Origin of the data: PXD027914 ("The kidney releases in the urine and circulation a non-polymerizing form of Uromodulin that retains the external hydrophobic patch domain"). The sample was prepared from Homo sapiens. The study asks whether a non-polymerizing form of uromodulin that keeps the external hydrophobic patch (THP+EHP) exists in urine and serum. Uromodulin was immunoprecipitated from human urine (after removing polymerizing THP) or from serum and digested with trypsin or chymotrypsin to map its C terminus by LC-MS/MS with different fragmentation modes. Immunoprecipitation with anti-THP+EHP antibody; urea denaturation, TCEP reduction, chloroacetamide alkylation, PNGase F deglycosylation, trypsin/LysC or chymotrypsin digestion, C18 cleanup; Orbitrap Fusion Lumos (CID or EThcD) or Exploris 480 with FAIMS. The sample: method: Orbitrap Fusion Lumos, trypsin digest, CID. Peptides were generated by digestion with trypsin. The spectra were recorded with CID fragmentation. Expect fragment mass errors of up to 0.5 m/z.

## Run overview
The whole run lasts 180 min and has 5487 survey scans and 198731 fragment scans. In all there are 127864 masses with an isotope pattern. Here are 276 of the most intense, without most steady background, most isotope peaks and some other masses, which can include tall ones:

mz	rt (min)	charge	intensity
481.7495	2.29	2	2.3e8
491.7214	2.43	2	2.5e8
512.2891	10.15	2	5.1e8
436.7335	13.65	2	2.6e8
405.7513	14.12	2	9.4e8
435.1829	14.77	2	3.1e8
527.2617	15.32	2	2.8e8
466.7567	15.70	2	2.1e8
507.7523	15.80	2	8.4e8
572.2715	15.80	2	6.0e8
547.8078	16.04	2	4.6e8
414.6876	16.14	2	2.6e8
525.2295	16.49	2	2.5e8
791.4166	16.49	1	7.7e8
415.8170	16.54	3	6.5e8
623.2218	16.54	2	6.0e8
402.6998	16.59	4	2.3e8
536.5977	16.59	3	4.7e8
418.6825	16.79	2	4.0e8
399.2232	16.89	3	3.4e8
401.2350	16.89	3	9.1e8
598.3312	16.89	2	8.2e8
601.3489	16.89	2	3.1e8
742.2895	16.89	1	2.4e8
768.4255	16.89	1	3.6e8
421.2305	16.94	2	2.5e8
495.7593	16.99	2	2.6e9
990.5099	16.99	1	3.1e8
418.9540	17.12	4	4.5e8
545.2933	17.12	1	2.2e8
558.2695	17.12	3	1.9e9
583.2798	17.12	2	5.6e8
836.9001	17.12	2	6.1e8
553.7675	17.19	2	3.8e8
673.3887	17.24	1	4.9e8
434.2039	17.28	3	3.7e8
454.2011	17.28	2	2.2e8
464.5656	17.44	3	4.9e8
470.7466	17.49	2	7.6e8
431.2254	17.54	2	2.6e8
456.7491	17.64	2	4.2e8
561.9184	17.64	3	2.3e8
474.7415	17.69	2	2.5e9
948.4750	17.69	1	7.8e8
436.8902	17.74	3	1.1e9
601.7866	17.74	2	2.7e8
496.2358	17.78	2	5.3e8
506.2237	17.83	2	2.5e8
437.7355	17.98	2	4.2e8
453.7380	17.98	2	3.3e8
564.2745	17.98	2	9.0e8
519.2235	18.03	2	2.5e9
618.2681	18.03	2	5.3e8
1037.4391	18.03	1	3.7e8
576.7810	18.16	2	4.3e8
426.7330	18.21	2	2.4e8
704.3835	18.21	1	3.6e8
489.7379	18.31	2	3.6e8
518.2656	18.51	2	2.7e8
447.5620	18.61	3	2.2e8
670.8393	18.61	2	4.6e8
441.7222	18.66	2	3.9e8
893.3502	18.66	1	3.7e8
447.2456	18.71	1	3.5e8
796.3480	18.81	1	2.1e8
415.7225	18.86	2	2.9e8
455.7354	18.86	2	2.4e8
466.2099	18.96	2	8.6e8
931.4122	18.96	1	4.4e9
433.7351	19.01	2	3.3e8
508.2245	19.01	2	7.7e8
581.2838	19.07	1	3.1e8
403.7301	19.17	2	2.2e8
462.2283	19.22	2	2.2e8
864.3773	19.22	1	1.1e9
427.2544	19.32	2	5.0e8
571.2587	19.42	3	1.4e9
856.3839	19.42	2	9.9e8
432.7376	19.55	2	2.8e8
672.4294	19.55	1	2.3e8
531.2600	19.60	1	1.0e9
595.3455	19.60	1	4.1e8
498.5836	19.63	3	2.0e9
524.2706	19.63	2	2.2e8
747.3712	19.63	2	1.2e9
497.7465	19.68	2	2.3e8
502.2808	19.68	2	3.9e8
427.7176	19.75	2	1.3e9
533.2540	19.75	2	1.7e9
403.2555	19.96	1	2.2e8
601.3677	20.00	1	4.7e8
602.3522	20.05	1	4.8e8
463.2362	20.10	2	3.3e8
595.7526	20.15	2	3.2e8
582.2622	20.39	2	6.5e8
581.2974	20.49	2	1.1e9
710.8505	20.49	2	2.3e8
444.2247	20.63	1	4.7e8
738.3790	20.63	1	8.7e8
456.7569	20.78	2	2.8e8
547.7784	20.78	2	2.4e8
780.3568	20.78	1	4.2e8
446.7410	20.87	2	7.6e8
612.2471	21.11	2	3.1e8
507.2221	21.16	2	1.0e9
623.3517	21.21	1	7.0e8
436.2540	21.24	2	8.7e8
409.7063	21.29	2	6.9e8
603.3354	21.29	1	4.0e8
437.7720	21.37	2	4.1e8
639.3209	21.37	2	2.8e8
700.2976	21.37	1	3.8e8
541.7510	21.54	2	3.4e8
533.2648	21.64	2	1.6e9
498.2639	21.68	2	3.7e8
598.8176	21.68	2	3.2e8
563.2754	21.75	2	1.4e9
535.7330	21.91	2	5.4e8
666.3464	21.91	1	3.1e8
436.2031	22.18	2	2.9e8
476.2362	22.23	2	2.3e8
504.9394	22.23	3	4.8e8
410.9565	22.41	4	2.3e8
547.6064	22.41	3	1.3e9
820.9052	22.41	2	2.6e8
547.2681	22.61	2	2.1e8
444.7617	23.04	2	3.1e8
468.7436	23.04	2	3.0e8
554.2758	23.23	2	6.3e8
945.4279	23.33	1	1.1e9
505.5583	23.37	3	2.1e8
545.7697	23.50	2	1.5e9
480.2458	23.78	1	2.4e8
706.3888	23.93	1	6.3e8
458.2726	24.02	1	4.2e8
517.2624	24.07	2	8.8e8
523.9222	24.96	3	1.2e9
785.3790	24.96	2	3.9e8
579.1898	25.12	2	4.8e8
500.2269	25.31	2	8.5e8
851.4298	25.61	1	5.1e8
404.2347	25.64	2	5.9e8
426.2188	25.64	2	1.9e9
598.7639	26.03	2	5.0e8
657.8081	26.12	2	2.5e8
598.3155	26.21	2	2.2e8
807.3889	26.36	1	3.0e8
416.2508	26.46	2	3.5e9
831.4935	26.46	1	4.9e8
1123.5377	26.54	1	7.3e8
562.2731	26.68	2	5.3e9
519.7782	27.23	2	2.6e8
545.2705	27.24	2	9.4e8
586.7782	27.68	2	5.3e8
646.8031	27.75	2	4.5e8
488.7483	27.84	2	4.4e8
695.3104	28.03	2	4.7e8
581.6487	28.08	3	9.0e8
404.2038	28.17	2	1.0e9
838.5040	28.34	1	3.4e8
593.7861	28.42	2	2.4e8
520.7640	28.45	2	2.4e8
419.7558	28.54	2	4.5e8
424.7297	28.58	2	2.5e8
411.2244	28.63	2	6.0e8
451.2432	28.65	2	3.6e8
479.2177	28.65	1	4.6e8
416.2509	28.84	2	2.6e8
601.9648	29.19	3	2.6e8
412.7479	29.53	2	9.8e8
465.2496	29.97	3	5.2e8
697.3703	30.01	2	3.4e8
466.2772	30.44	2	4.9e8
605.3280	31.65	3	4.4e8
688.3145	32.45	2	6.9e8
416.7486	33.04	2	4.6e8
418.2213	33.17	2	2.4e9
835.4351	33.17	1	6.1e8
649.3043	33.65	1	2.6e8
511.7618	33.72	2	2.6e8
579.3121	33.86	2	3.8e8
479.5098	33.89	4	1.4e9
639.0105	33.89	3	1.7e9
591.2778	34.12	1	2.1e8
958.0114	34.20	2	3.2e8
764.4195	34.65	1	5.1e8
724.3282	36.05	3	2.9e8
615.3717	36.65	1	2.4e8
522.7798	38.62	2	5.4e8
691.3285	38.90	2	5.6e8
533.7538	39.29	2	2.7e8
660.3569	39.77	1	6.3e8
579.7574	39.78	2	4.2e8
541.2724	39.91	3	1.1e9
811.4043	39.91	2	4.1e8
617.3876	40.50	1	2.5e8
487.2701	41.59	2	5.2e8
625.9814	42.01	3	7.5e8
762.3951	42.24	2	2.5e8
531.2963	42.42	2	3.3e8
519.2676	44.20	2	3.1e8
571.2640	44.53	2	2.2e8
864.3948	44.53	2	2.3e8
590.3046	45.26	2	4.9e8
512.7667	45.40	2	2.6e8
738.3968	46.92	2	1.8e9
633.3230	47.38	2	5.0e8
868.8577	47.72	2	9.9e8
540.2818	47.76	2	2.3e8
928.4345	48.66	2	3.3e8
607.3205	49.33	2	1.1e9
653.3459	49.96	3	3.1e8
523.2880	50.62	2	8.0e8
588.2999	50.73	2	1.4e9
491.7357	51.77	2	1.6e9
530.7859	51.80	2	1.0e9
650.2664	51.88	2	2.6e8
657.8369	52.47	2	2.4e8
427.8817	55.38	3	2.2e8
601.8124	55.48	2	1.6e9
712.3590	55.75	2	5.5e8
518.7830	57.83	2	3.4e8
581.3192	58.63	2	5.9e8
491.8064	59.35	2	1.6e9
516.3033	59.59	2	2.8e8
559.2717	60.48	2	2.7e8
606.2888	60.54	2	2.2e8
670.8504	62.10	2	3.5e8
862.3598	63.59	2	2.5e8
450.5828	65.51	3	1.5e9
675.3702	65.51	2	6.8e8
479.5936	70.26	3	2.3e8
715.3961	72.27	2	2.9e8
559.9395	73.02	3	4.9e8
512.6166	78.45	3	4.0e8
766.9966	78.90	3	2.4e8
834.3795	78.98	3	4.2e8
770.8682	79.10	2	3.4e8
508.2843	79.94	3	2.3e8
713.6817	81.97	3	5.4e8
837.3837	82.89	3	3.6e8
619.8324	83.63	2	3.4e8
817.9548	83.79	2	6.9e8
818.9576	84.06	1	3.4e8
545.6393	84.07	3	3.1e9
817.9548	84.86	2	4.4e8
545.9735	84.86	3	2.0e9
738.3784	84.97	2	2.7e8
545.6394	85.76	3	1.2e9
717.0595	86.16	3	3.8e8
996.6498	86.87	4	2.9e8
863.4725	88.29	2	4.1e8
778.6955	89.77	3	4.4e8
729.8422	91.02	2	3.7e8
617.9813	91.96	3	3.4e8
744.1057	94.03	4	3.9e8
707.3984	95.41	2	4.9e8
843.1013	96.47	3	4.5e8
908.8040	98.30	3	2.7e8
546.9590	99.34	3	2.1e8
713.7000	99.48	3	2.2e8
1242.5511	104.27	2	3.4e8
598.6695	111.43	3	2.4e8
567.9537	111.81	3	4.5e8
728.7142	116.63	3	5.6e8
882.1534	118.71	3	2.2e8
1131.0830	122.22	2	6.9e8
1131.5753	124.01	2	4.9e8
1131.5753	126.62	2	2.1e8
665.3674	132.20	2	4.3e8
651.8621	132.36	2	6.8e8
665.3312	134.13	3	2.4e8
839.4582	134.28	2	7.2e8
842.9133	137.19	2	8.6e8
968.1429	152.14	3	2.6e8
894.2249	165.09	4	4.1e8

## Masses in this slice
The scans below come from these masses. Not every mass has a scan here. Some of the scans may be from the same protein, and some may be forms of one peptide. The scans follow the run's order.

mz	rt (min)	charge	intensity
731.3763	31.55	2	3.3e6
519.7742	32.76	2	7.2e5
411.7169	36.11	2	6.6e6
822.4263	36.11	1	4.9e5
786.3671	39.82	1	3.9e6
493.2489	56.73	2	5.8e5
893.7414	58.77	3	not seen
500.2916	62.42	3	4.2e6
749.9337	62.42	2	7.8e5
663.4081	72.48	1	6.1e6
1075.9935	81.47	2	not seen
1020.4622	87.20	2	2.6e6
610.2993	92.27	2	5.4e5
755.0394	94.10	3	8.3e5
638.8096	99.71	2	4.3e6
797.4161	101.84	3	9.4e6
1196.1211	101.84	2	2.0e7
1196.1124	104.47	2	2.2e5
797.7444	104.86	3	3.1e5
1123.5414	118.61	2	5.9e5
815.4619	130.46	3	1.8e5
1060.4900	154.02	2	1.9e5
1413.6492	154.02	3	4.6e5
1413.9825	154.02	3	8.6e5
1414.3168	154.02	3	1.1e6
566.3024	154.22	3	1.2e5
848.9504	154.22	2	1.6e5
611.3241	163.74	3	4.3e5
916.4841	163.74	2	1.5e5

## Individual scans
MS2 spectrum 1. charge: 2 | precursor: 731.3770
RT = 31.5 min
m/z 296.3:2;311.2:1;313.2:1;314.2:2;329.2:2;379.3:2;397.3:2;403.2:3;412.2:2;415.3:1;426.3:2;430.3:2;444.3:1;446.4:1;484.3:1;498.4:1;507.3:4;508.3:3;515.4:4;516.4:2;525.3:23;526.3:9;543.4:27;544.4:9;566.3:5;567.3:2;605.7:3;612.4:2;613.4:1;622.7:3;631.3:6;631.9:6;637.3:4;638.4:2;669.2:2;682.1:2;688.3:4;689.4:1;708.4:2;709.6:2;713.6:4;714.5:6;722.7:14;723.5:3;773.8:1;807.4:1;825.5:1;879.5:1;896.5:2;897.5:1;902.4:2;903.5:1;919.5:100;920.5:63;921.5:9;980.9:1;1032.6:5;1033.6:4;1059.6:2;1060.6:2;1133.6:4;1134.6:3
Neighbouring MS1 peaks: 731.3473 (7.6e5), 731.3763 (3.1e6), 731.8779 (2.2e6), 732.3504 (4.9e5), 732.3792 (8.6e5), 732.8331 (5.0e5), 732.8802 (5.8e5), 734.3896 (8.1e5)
Peptide candidates:
  VTQTLPNAAYNNR	high, 99%
Source protein: Olfactomedin-4 (OLFM4, Q6UX06)
Identified fragments: 403.2 [y3], 430.3 [b4], 515.4 [a5], 525.3 [b5-H2O], 543.4 [b5], 544.4 [b5 iso1], 566.3 [y4], 567.3 [y4 iso1], 612.4 [a6], 631.3 [y11++], 637.3 [y5], 638.4 [y5 iso1], 722.7 [parent-H2O++], 919.5 [y8], 920.5 [y8 iso1], 1032.6 [y9], 1033.6 [y9 iso1], 1133.6 [y10], 1134.6 [y10 iso1]

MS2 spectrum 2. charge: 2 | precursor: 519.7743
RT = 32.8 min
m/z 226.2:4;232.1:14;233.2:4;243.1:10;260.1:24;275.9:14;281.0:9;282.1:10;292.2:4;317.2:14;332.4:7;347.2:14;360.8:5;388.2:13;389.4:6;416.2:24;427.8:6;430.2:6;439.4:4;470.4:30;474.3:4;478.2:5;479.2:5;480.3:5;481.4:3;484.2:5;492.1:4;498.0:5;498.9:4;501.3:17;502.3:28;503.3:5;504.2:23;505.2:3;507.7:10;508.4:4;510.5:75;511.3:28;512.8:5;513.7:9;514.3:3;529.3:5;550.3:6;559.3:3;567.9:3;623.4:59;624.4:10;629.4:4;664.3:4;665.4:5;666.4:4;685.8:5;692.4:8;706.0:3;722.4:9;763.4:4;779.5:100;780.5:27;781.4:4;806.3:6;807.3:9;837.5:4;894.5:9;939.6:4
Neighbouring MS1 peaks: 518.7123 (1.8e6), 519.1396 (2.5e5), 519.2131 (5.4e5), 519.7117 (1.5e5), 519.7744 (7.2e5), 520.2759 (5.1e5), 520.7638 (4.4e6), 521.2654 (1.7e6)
Peptide candidates:
  VC[Carbamidomethyl]GVLYATR	high, 99%
Source protein: Olfactomedin-4 (OLFM4, Q6UX06)
Identified fragments: 232.1 [a2], 243.1 [b2-NH3], 260.1 [b2], 317.2 [b3], 347.2 [y3], 388.2 [a4], 416.2 [b4], 470.4 [y8++], 501.3 [a5], 529.3 [b5], 623.4 [y5], 624.4 [y5 iso1], 664.3 [a6], 692.4 [b6], 722.4 [y6], 763.4 [b7], 779.5 [y7], 780.5 [y7 iso1], 939.6 [y8]

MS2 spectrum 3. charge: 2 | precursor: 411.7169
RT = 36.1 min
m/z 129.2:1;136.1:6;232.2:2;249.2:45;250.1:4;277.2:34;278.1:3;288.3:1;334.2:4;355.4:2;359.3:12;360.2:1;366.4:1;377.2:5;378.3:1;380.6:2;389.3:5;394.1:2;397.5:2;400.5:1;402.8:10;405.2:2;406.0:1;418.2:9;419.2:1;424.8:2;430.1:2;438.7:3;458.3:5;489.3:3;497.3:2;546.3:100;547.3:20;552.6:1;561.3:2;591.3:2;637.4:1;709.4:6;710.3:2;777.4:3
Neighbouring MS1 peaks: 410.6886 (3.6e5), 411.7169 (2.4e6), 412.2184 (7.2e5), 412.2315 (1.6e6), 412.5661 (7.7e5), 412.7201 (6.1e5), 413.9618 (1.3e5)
Peptide candidates:
  LYGAWGR	high, 98%
Source protein: Olfactomedin-4 (OLFM4, Q6UX06)
Identified fragments: 136.1 [Y immonium], 232.2 [y2], 249.2 [a2], 277.2 [b2], 334.2 [b3], 377.2 [a4], 402.8 [parent-H2O++], 405.2 [b4], 418.2 [y3], 419.2 [y3 iso1], 489.3 [y4], 546.3 [y5], 547.3 [y5 iso1], 591.3 [b5], 709.4 [y6], 710.3 [y6 iso1]

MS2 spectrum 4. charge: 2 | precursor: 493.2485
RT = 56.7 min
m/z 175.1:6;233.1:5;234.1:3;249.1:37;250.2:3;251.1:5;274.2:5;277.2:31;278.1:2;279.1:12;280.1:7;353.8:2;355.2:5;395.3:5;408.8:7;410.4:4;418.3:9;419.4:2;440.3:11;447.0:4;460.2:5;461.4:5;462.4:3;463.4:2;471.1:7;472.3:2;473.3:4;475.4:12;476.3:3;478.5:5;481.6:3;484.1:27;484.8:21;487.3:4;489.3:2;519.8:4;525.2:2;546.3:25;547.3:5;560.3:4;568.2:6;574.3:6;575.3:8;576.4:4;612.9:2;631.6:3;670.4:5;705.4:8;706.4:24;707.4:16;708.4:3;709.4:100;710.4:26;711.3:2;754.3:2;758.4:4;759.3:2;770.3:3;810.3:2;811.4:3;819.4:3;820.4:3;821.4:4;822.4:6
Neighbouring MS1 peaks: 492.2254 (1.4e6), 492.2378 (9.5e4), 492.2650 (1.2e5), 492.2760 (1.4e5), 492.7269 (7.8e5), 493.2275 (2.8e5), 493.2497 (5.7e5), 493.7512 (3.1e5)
Compared with scan 3, this peptide measures about 163.06 Da heavier. The peaks in common include that scan's y3, y4, y5 and y6. Shifted by that mass: that scan's b2 to 440.3 (b3 here), b4 to 568.2 (b5 here), b5 to 754.3 (b6 here).
Peptide candidates:
  YLYGAWGR	high, 99%
Source protein: Olfactomedin-4 (OLFM4, Q6UX06)
Identified fragments: 175.1 [y1], 249.1 [a2], 277.2 [b2], 418.3 [y3], 419.4 [y3 iso1], 440.3 [b3], 484.1 [parent-H2O++], 489.3 [y4], 546.3 [y5], 547.3 [y5 iso1], 568.2 [b5], 709.4 [y6], 710.4 [y6 iso1], 754.3 [b6], 811.4 [b7], 822.4 [y7]

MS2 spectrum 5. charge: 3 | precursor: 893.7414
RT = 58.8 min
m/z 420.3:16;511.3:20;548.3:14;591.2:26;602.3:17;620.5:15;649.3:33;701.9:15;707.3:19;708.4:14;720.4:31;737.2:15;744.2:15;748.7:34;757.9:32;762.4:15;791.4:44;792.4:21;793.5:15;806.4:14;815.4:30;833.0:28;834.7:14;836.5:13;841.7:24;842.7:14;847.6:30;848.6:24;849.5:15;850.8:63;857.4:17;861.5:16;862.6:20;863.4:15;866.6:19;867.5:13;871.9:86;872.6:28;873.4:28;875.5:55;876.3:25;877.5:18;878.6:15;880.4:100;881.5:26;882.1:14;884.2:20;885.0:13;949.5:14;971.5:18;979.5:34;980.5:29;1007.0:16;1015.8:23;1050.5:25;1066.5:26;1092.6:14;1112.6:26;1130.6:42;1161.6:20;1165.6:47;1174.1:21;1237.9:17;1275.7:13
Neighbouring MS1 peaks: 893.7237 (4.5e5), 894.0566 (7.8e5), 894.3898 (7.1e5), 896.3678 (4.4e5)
Peptide candidates:
  TM[Oxidation]NTRTEEIFYYYDTNTGKEGK picked at isotope +2	low, 50%
  another sequence or form	low, 50%
Source protein: Olfactomedin-4 (OLFM4, Q6UX06), if the peptide is right
Identified fragments: 602.3 [b5-H2O or y6-NH3], 620.5 [b5 or b10++], 701.9 [b11++], 949.5 [y9], 979.5 [b8], 1092.6 [b9], 1112.6 [y10], 1237.9 [b20++], 1275.7 [y11]

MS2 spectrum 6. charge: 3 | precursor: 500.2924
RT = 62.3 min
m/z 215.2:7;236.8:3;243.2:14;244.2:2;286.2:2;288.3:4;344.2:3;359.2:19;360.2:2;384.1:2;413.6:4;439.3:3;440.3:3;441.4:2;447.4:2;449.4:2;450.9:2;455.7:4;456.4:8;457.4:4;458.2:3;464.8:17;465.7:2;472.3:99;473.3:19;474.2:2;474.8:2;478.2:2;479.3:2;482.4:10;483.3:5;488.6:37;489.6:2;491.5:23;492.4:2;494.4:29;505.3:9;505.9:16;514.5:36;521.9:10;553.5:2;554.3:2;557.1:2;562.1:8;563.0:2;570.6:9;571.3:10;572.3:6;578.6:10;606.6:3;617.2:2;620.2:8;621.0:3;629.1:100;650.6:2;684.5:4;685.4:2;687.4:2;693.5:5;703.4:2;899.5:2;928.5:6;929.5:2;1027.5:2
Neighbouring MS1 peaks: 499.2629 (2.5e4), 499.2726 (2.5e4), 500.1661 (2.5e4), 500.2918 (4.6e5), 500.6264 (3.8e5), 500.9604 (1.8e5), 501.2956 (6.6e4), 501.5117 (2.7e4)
Peptide candidates:
  LETLDKNNVLAIR	high, 99%
Source protein: Olfactomedin-4 (OLFM4, Q6UX06)
Identified fragments: 215.2 [a2], 236.8 [y4++], 243.2 [b2], 286.2 [y5++], 288.3 [y2], 344.2 [b3], 359.2 [y3], 360.2 [y3 iso1], 439.3 [b4-H2O], 464.8 [b8++ or y8++], 472.3 [y4], 473.3 [y4 iso1], 494.4 [parent-H2O+++], 505.3 [b9-H2O++], 514.5 [b9++], 521.9 [y9++], 570.6 [b10++], 578.6 [y10++], 606.6 [b11++], 629.1 [y11++], 693.5 [y12++], 928.5 [b8], 929.5 [b8 iso1], 1027.5 [b9]

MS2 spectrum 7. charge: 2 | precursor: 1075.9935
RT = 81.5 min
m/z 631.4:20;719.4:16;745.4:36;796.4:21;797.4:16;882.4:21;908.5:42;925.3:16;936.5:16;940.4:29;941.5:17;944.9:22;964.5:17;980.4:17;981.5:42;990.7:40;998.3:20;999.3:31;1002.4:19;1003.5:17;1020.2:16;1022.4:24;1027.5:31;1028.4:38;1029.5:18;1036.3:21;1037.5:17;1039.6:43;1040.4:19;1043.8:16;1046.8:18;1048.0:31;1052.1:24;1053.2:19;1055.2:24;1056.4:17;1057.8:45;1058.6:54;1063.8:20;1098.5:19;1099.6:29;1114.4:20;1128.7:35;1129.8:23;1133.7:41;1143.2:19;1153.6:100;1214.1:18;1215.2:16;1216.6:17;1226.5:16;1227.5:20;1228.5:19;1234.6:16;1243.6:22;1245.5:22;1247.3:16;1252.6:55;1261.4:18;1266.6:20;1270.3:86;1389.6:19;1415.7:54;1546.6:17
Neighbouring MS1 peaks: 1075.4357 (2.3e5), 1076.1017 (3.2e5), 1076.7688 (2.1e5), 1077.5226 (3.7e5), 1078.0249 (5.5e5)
Peptide candidates:
  VYNNNMYVNMYNTGNIAR	high, 99%
Source protein: Olfactomedin-4 (OLFM4, Q6UX06)
Identified fragments: 631.4 [y6], 719.4 [b6-NH3], 745.4 [y7], 882.4 [b7-NH3], 908.5 [y8], 944.9 [y16++], 980.4 [b8-H2O], 981.5 [b8-NH3], 998.3 [b8], 1039.6 [y9], 1040.4 [y9 iso1], 1153.6 [y10], 1226.5 [b10-NH3], 1234.6 [y11-H2O], 1243.6 [b10], 1252.6 [y11], 1389.6 [b11-NH3], 1415.7 [y12], 1546.6 [y13]

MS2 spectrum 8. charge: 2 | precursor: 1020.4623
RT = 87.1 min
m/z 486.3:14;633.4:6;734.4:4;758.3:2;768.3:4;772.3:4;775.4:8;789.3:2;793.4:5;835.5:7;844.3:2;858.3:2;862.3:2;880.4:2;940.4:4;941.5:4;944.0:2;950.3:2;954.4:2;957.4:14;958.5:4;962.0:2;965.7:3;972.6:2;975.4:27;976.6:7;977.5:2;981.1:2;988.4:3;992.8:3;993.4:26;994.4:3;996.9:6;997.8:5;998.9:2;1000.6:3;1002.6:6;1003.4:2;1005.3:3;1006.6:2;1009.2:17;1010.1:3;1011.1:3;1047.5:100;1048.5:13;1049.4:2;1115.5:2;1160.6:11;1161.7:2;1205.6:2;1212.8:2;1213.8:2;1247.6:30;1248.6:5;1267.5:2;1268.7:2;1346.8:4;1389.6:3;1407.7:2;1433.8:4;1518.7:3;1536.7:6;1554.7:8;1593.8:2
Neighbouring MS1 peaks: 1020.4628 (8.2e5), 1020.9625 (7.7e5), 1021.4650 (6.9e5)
Peptide candidates:
  GTC[Carbamidomethyl]QC[Carbamidomethyl]SVSLPDTTFPVDR	high, 99%
Source protein: Olfactomedin-4 (OLFM4, Q6UX06)
Identified fragments: 486.3 [y4], 633.4 [y5], 734.4 [y6], 775.4 [b7-H2O], 793.4 [b7], 835.5 [y7], 862.3 [b8-H2O], 880.4 [b8], 975.4 [b9-H2O], 993.4 [b9], 994.4 [b9 iso1], 1047.5 [y9], 1048.5 [y9 iso1], 1160.6 [y10], 1161.7 [y10 iso1], 1205.6 [b11], 1247.6 [y11], 1248.6 [y11 iso1], 1346.8 [y12], 1389.6 [b13-H2O], 1407.7 [b13], 1433.8 [y13], 1536.7 [b14-H2O], 1554.7 [b14], 1593.8 [y14]

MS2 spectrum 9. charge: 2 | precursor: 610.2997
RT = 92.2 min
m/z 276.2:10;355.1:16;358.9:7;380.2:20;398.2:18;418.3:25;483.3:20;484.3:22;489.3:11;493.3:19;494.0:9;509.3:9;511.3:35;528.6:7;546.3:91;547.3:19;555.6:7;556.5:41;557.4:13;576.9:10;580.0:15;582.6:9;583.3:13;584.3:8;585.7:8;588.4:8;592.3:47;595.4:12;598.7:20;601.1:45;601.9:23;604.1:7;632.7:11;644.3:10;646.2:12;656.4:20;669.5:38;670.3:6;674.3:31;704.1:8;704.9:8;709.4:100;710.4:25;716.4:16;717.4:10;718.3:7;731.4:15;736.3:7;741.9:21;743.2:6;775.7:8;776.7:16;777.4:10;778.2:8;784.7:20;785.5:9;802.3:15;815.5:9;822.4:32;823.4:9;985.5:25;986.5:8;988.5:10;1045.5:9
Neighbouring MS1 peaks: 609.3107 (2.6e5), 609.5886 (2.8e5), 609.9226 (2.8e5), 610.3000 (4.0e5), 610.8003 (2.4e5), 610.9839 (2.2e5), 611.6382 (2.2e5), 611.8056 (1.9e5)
Relative to scan 4, the neutral mass is about 234.10 Da heavier. Shared peaks include that scan's y3, y4, y5, y6 and y7. Shifted by that mass: that scan's b2 to 511.3 (b4 here), b3 to 674.3 (b5 here), b5 to 802.3 (b7 here), b6 to 988.5 (b8 here), b7 to 1045.5 (b9 here).
Peptide candidates:
  FSYLYGAWGR	high, 99%
Source protein: Olfactomedin-4 (OLFM4, Q6UX06)
Identified fragments: 380.2 [b3-H2O], 398.2 [b3], 418.3 [y3], 483.3 [a4], 489.3 [y4], 493.3 [b4-H2O], 511.3 [b4], 546.3 [y5], 547.3 [y5 iso1], 601.1 [parent-H2O++], 656.4 [b5-H2O], 674.3 [b5], 709.4 [y6], 710.4 [y6 iso1], 731.4 [b6], 802.3 [b7], 822.4 [y7], 823.4 [y7 iso1], 985.5 [y8], 986.5 [y8 iso1], 988.5 [b8], 1045.5 [b9]

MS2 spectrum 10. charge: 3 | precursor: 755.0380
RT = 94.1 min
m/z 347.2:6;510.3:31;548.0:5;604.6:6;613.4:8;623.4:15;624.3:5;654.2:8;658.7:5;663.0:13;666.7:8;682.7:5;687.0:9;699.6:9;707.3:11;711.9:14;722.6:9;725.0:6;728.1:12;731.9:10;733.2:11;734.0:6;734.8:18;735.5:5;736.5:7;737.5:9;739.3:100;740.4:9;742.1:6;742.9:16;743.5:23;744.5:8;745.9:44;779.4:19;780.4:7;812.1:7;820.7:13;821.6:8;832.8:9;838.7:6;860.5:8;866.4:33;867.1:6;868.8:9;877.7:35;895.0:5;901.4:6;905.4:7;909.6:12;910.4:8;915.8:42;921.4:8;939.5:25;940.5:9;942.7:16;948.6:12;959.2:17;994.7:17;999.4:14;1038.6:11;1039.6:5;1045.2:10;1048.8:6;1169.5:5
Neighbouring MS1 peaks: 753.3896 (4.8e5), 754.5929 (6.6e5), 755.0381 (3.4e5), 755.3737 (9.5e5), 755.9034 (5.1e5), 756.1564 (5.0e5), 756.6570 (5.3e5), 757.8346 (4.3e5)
Relative to scan 2, the neutral mass is about 1224.56 Da heavier. Recurring here: scan 2's y3, y5, y6, y7 and y8.
Peptide candidates:
  QYKPSASNAFMVC[Carbamidomethyl]GVLYATR	high, 99%
Source protein: Olfactomedin-4 (OLFM4, Q6UX06)
Identified fragments: 347.2 [y3], 510.3 [y4], 548.0 [b10++], 613.4 [b11++], 623.4 [y5], 624.3 [y5 iso1], 663.0 [b12++], 722.6 [y6], 779.4 [y7], 780.4 [y7 iso1], 812.1 [b15-H2O++], 877.7 [b16++], 921.4 [y8-H2O], 939.5 [y8], 940.5 [y8 iso1], 959.2 [b17++], 994.7 [b18++], 1038.6 [y9], 1039.6 [y9 iso1], 1045.2 [b19++], 1169.5 [y10]

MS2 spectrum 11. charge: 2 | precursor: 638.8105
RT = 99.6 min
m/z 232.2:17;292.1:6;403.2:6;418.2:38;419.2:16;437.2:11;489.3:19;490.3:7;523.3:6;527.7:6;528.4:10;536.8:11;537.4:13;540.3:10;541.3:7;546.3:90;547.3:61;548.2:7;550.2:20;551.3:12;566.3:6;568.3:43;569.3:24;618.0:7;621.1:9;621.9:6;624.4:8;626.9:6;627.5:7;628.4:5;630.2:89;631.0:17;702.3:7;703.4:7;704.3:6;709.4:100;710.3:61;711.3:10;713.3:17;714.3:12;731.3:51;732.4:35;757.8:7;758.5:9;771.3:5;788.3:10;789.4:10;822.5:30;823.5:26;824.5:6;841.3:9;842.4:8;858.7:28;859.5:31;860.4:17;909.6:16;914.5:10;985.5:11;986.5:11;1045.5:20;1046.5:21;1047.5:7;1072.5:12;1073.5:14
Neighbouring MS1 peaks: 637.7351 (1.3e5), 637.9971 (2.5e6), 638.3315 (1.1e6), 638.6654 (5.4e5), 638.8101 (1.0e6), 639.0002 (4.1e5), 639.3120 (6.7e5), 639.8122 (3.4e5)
Relative to scan 9, this peptide measures about 57.02 Da heavier. Shared peaks include that scan's y3, y4, y5, y6, y7 and y8. Moved by the same mass: that scan's b4 to 568.3 (b5 here), b5 to 731.3 (b6 here), b6 to 788.3 (b7 here), b7 to 859.5 (b8 here), b8 to 1045.5 (b9 here).
Peptide candidates:
  GFSYLYGAWGR	high, 99%
Source protein: Olfactomedin-4 (OLFM4, Q6UX06)
Identified fragments: 232.2 [y2], 292.1 [b3], 418.2 [y3], 437.2 [b4-H2O], 489.3 [y4], 490.3 [y4 iso1], 536.8 [y9++], 540.3 [a5], 546.3 [y5], 550.2 [b5-H2O], 568.3 [b5], 630.2 [parent-H2O++], 709.4 [y6], 710.3 [y6 iso1], 713.3 [b6-H2O], 731.3 [b6], 771.3 [b7-NH3], 788.3 [b7], 822.5 [y7], 841.3 [b8-H2O], 859.5 [b8], 860.4 [b8 iso1], 985.5 [y8], 1045.5 [b9], 1072.5 [y9]

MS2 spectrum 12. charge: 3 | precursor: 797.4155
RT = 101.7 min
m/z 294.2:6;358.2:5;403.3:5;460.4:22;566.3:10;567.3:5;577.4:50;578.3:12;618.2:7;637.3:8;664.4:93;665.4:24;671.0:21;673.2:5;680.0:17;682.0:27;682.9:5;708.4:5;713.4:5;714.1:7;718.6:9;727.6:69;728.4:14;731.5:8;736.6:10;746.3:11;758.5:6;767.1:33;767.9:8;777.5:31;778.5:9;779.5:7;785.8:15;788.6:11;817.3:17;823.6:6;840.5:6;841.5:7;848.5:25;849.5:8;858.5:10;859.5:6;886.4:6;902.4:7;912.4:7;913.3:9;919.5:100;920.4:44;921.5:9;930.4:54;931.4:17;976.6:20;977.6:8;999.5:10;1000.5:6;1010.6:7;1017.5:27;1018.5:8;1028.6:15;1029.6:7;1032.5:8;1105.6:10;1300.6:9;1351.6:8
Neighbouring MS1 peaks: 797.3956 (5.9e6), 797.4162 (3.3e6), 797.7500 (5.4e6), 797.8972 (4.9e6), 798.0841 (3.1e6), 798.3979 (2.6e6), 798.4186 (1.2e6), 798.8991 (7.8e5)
Against scan 1, the neutral mass is about 928.49 Da heavier. Shared peaks include that scan's y3, y4, y5, y8 and y9.
Peptide candidates:
  VNLTTN[Deamidated]TIAVTQTLPNAAYNNR	low, 50%
  VN[Deamidated]LTTNTIAVTQTLPNAAYNNR	low, 40%
Positional isomers that this scan does not fully resolve.
Source protein: Olfactomedin-4 (OLFM4, Q6UX06)
Identified fragments, taking the likeliest candidate: 403.3 [y3], 460.4 [y8++], 566.3 [y4], 637.3 [y5], 671.0 [b13-H2O++], 680.0 [b13++], 682.0 [y12++], 708.4 [y6], 727.6 [b14-H2O++], 731.5 [y13++], 736.6 [b14++], 767.1 [y14++], 823.6 [y15++], 840.5 [b8-H2O], 841.5 [b8-NH3], 858.5 [b8], 859.5 [b8 iso1], 902.4 [y8-NH3], 912.4 [b9-NH3], 913.3 [b18++], 919.5 [y8], 920.4 [y8 iso1], 1010.6 [b10-H2O], 1028.6 [b10], 1029.6 [b10 iso1], 1032.5 [y9]

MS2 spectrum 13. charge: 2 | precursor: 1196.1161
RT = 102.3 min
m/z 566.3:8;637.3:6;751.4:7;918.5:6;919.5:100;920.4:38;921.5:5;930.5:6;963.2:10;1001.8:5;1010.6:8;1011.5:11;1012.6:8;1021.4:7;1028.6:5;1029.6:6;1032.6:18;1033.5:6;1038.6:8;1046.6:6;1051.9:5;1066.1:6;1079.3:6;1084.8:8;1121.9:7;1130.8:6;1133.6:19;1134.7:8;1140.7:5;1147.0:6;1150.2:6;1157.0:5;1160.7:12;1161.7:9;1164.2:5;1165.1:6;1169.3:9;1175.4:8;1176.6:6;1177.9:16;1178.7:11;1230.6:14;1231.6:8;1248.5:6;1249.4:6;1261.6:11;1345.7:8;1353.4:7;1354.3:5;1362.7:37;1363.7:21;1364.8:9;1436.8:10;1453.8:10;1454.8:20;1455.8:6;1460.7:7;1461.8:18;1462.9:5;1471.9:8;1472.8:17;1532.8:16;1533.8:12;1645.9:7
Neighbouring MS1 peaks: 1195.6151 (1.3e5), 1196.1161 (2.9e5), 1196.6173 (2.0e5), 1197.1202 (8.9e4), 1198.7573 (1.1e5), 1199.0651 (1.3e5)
Compared with scan 1, this peptide measures about 929.48 Da heavier. Shared peaks include that scan's y4, y5, y8, y9 and y10. Shifted by that mass: scan 1's b5 to 1472.8 (b14 here).
Peptide candidates:
  VN[Deamidated]LTTN[Deamidated]TIAVTQTLPNAAYNNR	fairly high, 90%
Source protein: Olfactomedin-4 (OLFM4, Q6UX06)
Identified fragments: 566.3 [y4], 637.3 [y5], 919.5 [y8], 920.4 [y8 iso1], 930.5 [b9], 1011.5 [b10-H2O], 1029.6 [b10], 1032.6 [y9], 1033.5 [y9 iso1], 1133.6 [y10], 1134.7 [y10 iso1], 1261.6 [y11], 1345.7 [y12-NH3], 1362.7 [y12], 1363.7 [y12 iso1], 1454.8 [b14-H2O], 1461.8 [y13], 1462.9 [y13 iso1], 1472.8 [b14], 1532.8 [y14], 1533.8 [y14 iso1], 1645.9 [y15]

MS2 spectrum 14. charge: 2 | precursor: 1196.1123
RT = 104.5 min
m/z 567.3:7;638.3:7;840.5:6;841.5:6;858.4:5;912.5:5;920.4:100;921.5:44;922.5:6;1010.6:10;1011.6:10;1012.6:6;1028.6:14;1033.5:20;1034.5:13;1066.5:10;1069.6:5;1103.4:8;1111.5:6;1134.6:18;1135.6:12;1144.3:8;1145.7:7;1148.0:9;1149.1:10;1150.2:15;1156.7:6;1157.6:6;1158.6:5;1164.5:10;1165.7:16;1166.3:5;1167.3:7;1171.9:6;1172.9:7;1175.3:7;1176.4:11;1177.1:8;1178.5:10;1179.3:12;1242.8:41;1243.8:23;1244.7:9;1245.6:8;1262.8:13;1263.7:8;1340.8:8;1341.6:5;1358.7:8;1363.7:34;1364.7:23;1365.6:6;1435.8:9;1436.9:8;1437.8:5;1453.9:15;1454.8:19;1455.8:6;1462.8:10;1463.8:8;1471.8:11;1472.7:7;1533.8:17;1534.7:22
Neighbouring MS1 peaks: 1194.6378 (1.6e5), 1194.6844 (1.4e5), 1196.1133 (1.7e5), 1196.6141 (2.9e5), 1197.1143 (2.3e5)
Peptide candidates:
  VNLTTN[Deamidated]TIAVTQTLPNAAYNN[Deamidated]R	very low, 25%
  VNLTTN[Deamidated]TIAVTQTLPNAAYN[Deamidated]NR	very low, 20%
  VN[Deamidated]LTTNTIAVTQTLPNAAYNN[Deamidated]R	very low, 15%
  VN[Deamidated]LTTNTIAVTQTLPNAAYN[Deamidated]NR	very low, 15%
  another sequence or form	very low, 25%
Positional isomers that this scan does not fully resolve.
Source protein: Olfactomedin-4 (OLFM4, Q6UX06), if the peptide is right
Identified fragments, taking the likeliest candidate: 567.3 [y4], 638.3 [y5], 840.5 [b8-H2O], 841.5 [b8-NH3], 858.4 [b8], 912.5 [b9-NH3], 920.4 [y8], 921.5 [y8 iso1], 1010.6 [b10-H2O], 1011.6 [b10-NH3], 1012.6 [b10-NH3 iso1], 1028.6 [b10], 1033.5 [y9], 1034.5 [y9 iso1], 1134.6 [y10], 1135.6 [y10 iso1], 1262.8 [y11], 1263.7 [y11 iso1], 1340.8 [b13-H2O], 1358.7 [b13], 1363.7 [y12], 1364.7 [y12 iso1], 1453.9 [b14-H2O], 1454.8 [b14-NH3], 1455.8 [b14-NH3 iso1], 1462.8 [y13], 1463.8 [y13 iso1], 1471.8 [b14], 1472.7 [b14 iso1], 1533.8 [y14]

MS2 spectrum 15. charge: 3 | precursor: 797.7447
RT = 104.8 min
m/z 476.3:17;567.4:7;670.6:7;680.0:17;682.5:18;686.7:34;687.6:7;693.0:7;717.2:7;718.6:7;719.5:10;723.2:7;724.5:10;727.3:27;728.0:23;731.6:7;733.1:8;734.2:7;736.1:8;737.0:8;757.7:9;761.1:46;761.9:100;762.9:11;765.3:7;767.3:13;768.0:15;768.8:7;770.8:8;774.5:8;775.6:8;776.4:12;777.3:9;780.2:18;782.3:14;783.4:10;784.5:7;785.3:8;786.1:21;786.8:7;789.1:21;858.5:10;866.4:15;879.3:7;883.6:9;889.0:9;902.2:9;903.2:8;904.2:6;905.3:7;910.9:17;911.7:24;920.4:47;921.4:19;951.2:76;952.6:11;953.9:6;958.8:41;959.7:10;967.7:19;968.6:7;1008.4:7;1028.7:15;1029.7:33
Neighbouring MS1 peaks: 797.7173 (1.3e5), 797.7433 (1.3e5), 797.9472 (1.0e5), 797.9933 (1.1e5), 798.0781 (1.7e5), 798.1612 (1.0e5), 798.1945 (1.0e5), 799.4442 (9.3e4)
Peptide candidates:
  VN[Deamidated]LTTNTIAVTQTLPNAAYNN[Deamidated]R	very low, 10%
  VN[Deamidated]LTTNTIAVTQTLPNAAYN[Deamidated]NR	very low, 10%
  VNLTTN[Deamidated]TIAVTQTLPNAAYNN[Deamidated]R	very low, 5%
  VNLTTN[Deamidated]TIAVTQTLPNAAYN[Deamidated]NR	very low, 5%
  another sequence or form	medium, 70%
Positional isomers that this scan does not fully resolve.
Source protein: Olfactomedin-4 (OLFM4, Q6UX06), if the peptide is right
Identified fragments, taking the likeliest candidate: 567.4 [y4], 680.0 [b13++], 682.5 [y12++], 727.3 [b7-H2O or b14-H2O++], 767.3 [y14++], 858.5 [b8], 920.4 [y8], 921.4 [y8 iso1], 1028.7 [b10]

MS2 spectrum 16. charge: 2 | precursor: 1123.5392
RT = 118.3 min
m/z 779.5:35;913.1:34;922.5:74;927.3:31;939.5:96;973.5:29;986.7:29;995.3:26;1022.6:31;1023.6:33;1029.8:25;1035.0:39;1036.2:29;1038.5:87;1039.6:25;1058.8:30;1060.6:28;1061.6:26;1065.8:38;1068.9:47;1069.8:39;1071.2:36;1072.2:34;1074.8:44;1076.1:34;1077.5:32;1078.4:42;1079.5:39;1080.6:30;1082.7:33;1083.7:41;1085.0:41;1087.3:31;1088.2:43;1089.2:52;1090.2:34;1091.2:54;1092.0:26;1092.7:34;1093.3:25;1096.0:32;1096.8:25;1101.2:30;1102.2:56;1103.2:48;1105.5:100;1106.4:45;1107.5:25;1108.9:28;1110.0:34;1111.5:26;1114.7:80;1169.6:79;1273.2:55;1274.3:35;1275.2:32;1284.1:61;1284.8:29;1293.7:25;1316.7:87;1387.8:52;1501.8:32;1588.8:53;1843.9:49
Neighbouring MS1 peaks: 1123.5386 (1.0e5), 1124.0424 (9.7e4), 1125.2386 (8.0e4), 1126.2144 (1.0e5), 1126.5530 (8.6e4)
Compared with scan 10, the neutral mass is about 17.03 Da lighter. Recurring here: that scan's y7, y8, y9 and y10.
Peptide candidates:
  [Gln->pyro-Glu]-QYKPSASNAFMVC[Carbamidomethyl]GVLYATR	high, 99%
Source protein: Olfactomedin-4 (OLFM4, Q6UX06)
Identified fragments: 779.5 [y7], 922.5 [y17++], 939.5 [y8], 986.7 [y18++], 1038.5 [y9], 1039.6 [y9 iso1], 1060.6 [b10-NH3], 1077.5 [b10], 1114.7 [parent-H2O++], 1169.6 [y10], 1316.7 [y11], 1387.8 [y12], 1501.8 [y13], 1588.8 [y14], 1843.9 [y17]

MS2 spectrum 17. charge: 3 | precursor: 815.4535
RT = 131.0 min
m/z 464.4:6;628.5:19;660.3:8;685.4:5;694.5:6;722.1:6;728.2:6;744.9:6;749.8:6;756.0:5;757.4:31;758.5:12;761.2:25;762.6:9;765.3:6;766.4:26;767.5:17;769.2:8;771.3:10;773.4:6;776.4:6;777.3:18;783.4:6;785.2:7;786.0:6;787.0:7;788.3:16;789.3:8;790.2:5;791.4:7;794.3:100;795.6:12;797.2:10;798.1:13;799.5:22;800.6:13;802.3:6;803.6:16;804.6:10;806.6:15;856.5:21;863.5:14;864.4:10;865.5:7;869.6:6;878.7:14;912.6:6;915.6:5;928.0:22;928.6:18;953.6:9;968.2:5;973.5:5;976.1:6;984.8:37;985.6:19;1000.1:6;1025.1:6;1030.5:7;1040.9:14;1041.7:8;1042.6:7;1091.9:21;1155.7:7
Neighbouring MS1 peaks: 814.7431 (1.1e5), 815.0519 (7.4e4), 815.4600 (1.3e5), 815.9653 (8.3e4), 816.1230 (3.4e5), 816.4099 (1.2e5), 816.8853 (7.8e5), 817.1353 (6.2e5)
Peptide candidates:
  N[Deamidated]M[Oxidation]TLLVEKLETLDKNNVLAIR	fairly high, 85%
  another sequence or form	very low, 15%
Source protein: Olfactomedin-4 (OLFM4, Q6UX06)
Identified fragments: 685.4 [y6], 757.4 [b20+++], 777.3 [y20+++], 799.5 [y7], 800.6 [y7 iso1], 878.7 [y15++], 928.0 [y16++], 984.8 [y17++], 1091.9 [y19++], 1155.7 [y10]

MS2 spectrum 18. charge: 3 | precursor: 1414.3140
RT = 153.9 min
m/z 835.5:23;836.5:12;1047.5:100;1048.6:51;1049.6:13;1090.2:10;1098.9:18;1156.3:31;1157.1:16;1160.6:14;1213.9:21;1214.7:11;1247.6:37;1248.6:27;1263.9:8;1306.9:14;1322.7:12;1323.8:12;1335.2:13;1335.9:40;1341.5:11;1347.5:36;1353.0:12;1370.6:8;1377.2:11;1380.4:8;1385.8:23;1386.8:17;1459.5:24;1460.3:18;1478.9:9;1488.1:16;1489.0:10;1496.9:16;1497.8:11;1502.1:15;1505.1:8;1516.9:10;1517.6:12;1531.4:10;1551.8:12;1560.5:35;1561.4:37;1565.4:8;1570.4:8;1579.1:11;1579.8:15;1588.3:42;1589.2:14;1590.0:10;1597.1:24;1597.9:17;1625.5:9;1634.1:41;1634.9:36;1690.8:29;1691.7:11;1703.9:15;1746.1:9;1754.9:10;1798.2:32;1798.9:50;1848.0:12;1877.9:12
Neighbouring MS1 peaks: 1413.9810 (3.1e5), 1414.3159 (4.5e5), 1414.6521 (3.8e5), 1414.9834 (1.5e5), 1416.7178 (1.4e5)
Peptide candidates:
  SLGSGGSVSQLFSNFTGSVDDRGTC[Carbamidomethyl]Q[Deamidated]C[Carbamidomethyl]SVSLPDTTFPVDR picked at isotope +2	low, 60%
  SLGSGGSVSQLFSN[Deamidated]FTGSVDDRGTC[Carbamidomethyl]QC[Carbamidomethyl]SVSLPDTTFPVDR picked at isotope +2	very low, 30%
Source protein: Olfactomedin-4 (OLFM4, Q6UX06)
Identified fragments, taking the likeliest candidate: 835.5 [y7], 836.5 [y7 iso1], 1047.5 [y9], 1048.6 [y9 iso1], 1156.3 [y20++], 1160.6 [y10], 1247.6 [y11], 1248.6 [y11 iso1], 1263.9 [y22++], 1323.8 [b26++], 1335.9 [y24++], 1496.9 [b29++], 1516.9 [y27++], 1531.4 [b30-H2O++], 1560.5 [y28++], 1597.1 [b31++], 1634.1 [y29++], 1798.2 [y32++]

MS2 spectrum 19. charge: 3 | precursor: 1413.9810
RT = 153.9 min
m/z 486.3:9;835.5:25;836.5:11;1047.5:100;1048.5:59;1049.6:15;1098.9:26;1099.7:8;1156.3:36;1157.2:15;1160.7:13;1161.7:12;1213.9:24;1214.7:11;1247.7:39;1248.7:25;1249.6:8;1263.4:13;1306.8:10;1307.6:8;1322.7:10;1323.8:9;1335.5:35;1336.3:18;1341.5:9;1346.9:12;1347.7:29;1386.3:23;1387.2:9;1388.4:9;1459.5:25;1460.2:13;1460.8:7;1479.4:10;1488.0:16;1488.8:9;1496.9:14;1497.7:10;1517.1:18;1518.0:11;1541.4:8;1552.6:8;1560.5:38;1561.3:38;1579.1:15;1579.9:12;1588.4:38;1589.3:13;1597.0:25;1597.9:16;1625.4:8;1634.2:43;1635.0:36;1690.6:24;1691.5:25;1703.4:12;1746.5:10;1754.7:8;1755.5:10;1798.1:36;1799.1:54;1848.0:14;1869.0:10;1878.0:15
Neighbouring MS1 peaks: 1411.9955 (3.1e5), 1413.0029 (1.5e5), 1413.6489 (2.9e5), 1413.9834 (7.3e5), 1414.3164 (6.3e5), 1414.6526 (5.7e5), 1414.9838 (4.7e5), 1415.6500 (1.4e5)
Relative to scan 8, this peptide measures about 2200.01 Da heavier. The peaks in common include that scan's y4, y7, y9, y10, y11 and y12.
Peptide candidates:
  SLGSGGSVSQLFSN[Deamidated]FTGSVDDRGTC[Carbamidomethyl]Q[Deamidated]C[Carbamidomethyl]SVSLPDTTFPVDR	fairly high, 90%
Source protein: Olfactomedin-4 (OLFM4, Q6UX06)
Identified fragments: 486.3 [y4], 835.5 [y7], 836.5 [y7 iso1], 1047.5 [y9], 1048.5 [y9 iso1], 1156.3 [y20++], 1160.7 [y10], 1161.7 [y10 iso1], 1247.7 [y11], 1248.7 [y11 iso1], 1263.4 [y22++], 1322.7 [b14], 1323.8 [b14 iso1], 1335.5 [y24++], 1346.9 [y12], 1386.3 [y25++], 1517.1 [y27++], 1560.5 [y28++], 1588.4 [b31-H2O++], 1625.4 [y29-H2O++], 1634.2 [y29++], 1690.6 [y30++], 1703.4 [b33++], 1754.7 [y31++], 1798.1 [y32++], 1848.0 [y33++], 1869.0 [b36-H2O++], 1878.0 [b36++]

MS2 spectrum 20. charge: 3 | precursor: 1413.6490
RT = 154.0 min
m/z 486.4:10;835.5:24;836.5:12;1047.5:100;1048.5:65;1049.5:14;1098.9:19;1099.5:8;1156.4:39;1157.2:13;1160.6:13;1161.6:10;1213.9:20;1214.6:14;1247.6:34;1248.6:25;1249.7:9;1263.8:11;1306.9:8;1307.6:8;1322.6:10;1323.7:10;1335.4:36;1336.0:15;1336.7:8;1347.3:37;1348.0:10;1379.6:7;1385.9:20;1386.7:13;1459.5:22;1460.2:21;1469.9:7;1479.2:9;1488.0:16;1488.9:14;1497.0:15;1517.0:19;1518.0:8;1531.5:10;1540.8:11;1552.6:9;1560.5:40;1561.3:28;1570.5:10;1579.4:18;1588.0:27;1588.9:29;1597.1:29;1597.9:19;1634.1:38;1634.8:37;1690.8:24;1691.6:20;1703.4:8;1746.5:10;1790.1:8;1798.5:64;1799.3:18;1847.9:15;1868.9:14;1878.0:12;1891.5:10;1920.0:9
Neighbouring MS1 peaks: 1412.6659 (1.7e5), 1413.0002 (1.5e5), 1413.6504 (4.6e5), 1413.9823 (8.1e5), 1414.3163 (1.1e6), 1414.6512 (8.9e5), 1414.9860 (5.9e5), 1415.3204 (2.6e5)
Relative to scan 19, the neutral mass is about 1.00 Da lighter. Shared peaks include scan 19's y10, y11, y20++, y22++, y24++, y27++, y28++ and y29++.
Peptide candidates:
  SLGSGGSVSQLFSNFTGSVDDRGTC[Carbamidomethyl]Q[Deamidated]C[Carbamidomethyl]SVSLPDTTFPVDR	medium, 65%
  SLGSGGSVSQLFSN[Deamidated]FTGSVDDRGTC[Carbamidomethyl]QC[Carbamidomethyl]SVSLPDTTFPVDR	very low, 5%
  another sequence or form	very low, 30%
Positional isomers that this scan does not fully resolve.
Source protein: Olfactomedin-4 (OLFM4, Q6UX06), if the peptide is right
Identified fragments, taking the likeliest candidate: 486.4 [y4], 835.5 [y7], 836.5 [y7 iso1], 1047.5 [y9], 1048.5 [y9 iso1], 1156.4 [y20++], 1160.6 [y10], 1161.6 [y10 iso1], 1213.9 [y21++], 1247.6 [y11], 1248.6 [y11 iso1], 1263.8 [y22++], 1306.9 [y23++], 1323.7 [b26++], 1335.4 [y24++], 1347.3 [y38+++], 1459.5 [y26++], 1497.0 [b29++], 1517.0 [y27++], 1560.5 [y28++], 1597.1 [b31++], 1634.1 [y29++]

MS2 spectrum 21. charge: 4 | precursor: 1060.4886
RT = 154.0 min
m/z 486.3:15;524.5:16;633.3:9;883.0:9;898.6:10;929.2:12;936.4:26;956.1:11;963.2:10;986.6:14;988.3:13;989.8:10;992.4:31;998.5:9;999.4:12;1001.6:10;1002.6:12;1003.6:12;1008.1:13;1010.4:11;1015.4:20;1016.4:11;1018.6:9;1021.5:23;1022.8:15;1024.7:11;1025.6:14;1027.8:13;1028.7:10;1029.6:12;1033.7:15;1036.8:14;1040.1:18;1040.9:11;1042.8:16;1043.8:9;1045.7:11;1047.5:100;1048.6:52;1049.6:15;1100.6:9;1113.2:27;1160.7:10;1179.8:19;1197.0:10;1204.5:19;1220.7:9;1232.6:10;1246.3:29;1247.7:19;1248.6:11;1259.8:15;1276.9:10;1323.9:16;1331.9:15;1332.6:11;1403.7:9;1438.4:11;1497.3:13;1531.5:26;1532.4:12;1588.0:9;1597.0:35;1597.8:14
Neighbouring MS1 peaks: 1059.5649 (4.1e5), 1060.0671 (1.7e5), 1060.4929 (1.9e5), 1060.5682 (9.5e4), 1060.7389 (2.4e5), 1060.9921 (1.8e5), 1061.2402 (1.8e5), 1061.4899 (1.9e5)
Peptide candidates:
  SLGSGGSVSQLFSN[Deamidated]FTGSVDDRGTC[Carbamidomethyl]QC[Carbamidomethyl]SVSLPDTTFPVDR	low, 45%
  SLGSGGSVSQ[Deamidated]LFSNFTGSVDDRGTC[Carbamidomethyl]QC[Carbamidomethyl]SVSLPDTTFPVDR	very low, 20%
  SLGSGGSVSQLFSNFTGSVDDR[Deamidated]GTC[Carbamidomethyl]QC[Carbamidomethyl]SVSLPDTTFPVDR	very low, 10%
  SLGSGGSVSQLFSNFTGSVDDRGTC[Carbamidomethyl]Q[Deamidated]C[Carbamidomethyl]SVSLPDTTFPVDR	very low, 10%
  another sequence or form	very low, 15%
Positional isomers that this scan does not fully resolve.
Source protein: Olfactomedin-4 (OLFM4, Q6UX06), if the peptide is right
Identified fragments, taking the likeliest candidate: 486.3 [y4], 524.5 [y9++], 633.3 [y5], 956.1 [b20-H2O++], 992.4 [y17++], 1022.8 [b21++], 1029.6 [y9-H2O], 1047.5 [y9], 1048.6 [y9 iso1], 1100.6 [b22++], 1160.7 [y10], 1179.8 [b24++], 1247.7 [y11], 1248.6 [y11 iso1], 1259.8 [b25++], 1323.9 [b26++], 1403.7 [b27++], 1588.0 [b31-H2O++], 1597.0 [b31++]

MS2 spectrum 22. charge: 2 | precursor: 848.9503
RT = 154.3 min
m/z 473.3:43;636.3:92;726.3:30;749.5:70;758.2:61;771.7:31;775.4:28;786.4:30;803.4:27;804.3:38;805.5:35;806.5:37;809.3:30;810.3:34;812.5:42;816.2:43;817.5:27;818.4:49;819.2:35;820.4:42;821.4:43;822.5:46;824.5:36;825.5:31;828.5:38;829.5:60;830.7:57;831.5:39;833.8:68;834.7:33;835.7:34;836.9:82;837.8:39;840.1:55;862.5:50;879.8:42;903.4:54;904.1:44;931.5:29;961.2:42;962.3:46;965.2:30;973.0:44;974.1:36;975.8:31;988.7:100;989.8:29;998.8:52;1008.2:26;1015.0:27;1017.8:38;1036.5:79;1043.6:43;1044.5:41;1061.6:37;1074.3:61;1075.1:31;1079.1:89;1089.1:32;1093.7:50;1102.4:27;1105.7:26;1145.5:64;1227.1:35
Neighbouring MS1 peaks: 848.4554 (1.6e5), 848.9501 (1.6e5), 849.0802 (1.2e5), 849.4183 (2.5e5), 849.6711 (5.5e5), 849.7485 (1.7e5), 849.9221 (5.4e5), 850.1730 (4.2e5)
Peptide candidates:
  YNTLDDLLLYINAR	fairly high, 85%
  another sequence or form	very low, 15%
Source protein: Olfactomedin-4 (OLFM4, Q6UX06)
Identified fragments: 473.3 [y4], 636.3 [y5], 749.5 [y6], 817.5 [b7-H2O], 840.1 [parent-H2O++], 862.5 [y7], 931.5 [b8-NH3], 975.8 [y8], 1061.6 [b9]

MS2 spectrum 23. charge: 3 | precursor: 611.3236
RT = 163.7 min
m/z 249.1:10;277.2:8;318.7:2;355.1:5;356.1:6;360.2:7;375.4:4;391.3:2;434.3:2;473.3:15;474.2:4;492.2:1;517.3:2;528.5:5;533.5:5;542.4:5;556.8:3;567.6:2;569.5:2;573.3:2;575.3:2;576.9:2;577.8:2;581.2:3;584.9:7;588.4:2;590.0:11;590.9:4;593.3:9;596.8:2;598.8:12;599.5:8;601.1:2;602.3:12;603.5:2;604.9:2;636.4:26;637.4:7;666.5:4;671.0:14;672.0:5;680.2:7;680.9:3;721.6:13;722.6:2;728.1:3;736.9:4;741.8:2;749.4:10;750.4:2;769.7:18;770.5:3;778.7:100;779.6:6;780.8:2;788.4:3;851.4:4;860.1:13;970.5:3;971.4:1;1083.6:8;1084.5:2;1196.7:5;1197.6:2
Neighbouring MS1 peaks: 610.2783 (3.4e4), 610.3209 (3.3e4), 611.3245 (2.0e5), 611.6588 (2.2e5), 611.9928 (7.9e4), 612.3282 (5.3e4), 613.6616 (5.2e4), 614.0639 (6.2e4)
Against scan 22, the neutral mass is about 135.06 Da heavier. Shared peaks include scan 22's y4, y5 and y6. Moved by the same mass: scan 22's b9 to 1196.7 (b10 here).
Peptide candidates:
  LYNTLDDLLLYINAR, carrying a sodium ion in place of a proton (+21.982 Da) at an undetermined site	fairly high, 90%
Source protein: Olfactomedin-4 (OLFM4, Q6UX06)
Identified fragments: 249.1 [a2], 277.2 [b2], 318.7 [y5++], 360.2 [y3], 375.4 [y6++], 473.3 [y4], 542.4 [b9++], 556.8 [y9++], 590.0 [b10-H2O++], 598.8 [b10++], 636.4 [y5], 637.4 [y5 iso1], 671.0 [y11++], 721.6 [y12++], 736.9 [b12++], 749.4 [y6], 750.4 [y6 iso1], 769.7 [y13-H2O++], 778.7 [y13++], 860.1 [y14++], 970.5 [b8], 971.4 [b8 iso1], 1083.6 [b9], 1084.5 [b9 iso1], 1196.7 [b10], 1197.6 [b10 iso1]

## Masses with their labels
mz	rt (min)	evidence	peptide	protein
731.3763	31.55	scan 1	VTQTLPNAAYNNR	OLFM4
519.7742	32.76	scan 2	VC[Carbamidomethyl]GVLYATR	OLFM4
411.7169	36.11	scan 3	LYGAWGR	OLFM4
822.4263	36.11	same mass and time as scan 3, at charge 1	LYGAWGR	OLFM4
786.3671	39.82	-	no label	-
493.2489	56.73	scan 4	YLYGAWGR	OLFM4
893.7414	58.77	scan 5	TM[Oxidation]NTRTEEIFYYYDTNTGKEGK picked at isotope +2 (uncertain)	OLFM4, if the peptide is right
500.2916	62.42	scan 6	LETLDKNNVLAIR	OLFM4
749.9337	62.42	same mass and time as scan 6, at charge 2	LETLDKNNVLAIR	OLFM4
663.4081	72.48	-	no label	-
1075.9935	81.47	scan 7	VYNNNMYVNMYNTGNIAR	OLFM4
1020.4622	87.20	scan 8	GTC[Carbamidomethyl]QC[Carbamidomethyl]SVSLPDTTFPVDR	OLFM4
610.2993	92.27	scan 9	FSYLYGAWGR	OLFM4
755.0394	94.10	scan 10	QYKPSASNAFMVC[Carbamidomethyl]GVLYATR	OLFM4
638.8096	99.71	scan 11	GFSYLYGAWGR	OLFM4
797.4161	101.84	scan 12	VNLTTN[Deamidated]TIAVTQTLPNAAYNNR (site uncertain)	OLFM4
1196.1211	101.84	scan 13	VN[Deamidated]LTTN[Deamidated]TIAVTQTLPNAAYNNR	OLFM4
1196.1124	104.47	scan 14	VNLTTN[Deamidated]TIAVTQTLPNAAYNN[Deamidated]R (only a guess)	OLFM4, if the peptide is right
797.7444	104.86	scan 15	VN[Deamidated]LTTNTIAVTQTLPNAAYNN[Deamidated]R (only a guess)	OLFM4, if the peptide is right
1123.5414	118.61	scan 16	[Gln->pyro-Glu]-QYKPSASNAFMVC[Carbamidomethyl]GVLYATR	OLFM4
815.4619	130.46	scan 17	N[Deamidated]M[Oxidation]TLLVEKLETLDKNNVLAIR	OLFM4
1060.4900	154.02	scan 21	SLGSGGSVSQLFSN[Deamidated]FTGSVDDRGTC[Carbamidomethyl]QC[Carbamidomethyl]SVSLPDTTFPVDR (only a guess)	OLFM4, if the peptide is right
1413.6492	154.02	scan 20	SLGSGGSVSQLFSNFTGSVDDRGTC[Carbamidomethyl]Q[Deamidated]C[Carbamidomethyl]SVSLPDTTFPVDR (uncertain)	OLFM4, if the peptide is right
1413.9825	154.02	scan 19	SLGSGGSVSQLFSN[Deamidated]FTGSVDDRGTC[Carbamidomethyl]Q[Deamidated]C[Carbamidomethyl]SVSLPDTTFPVDR	OLFM4
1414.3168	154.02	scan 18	SLGSGGSVSQLFSNFTGSVDDRGTC[Carbamidomethyl]Q[Deamidated]C[Carbamidomethyl]SVSLPDTTFPVDR picked at isotope +2 (uncertain)	OLFM4
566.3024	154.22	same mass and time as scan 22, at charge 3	YNTLDDLLLYINAR	OLFM4
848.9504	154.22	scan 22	YNTLDDLLLYINAR	OLFM4
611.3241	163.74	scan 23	LYNTLDDLLLYINAR + a sodium ion in place of a proton (+21.982 Da) (site open)	OLFM4
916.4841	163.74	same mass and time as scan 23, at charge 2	LYNTLDDLLLYINAR plus a sodium ion in place of a proton (+21.982 Da), site not determined	OLFM4

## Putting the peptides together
- Scans 1, 2, 3, 4, 6, 7, 8, 9, 10, 11, 12, 13, 16, 17, 18, 19, 22 and 23: 15 peptides of Olfactomedin-4 (OLFM4, Q6UX06). These scans cover residues 59-98, 193-213, 266-276, 305-319, 333-372 and 425-444 of its 510 residues. Scans 5, 14, 15, 20 and 21 may belong here too.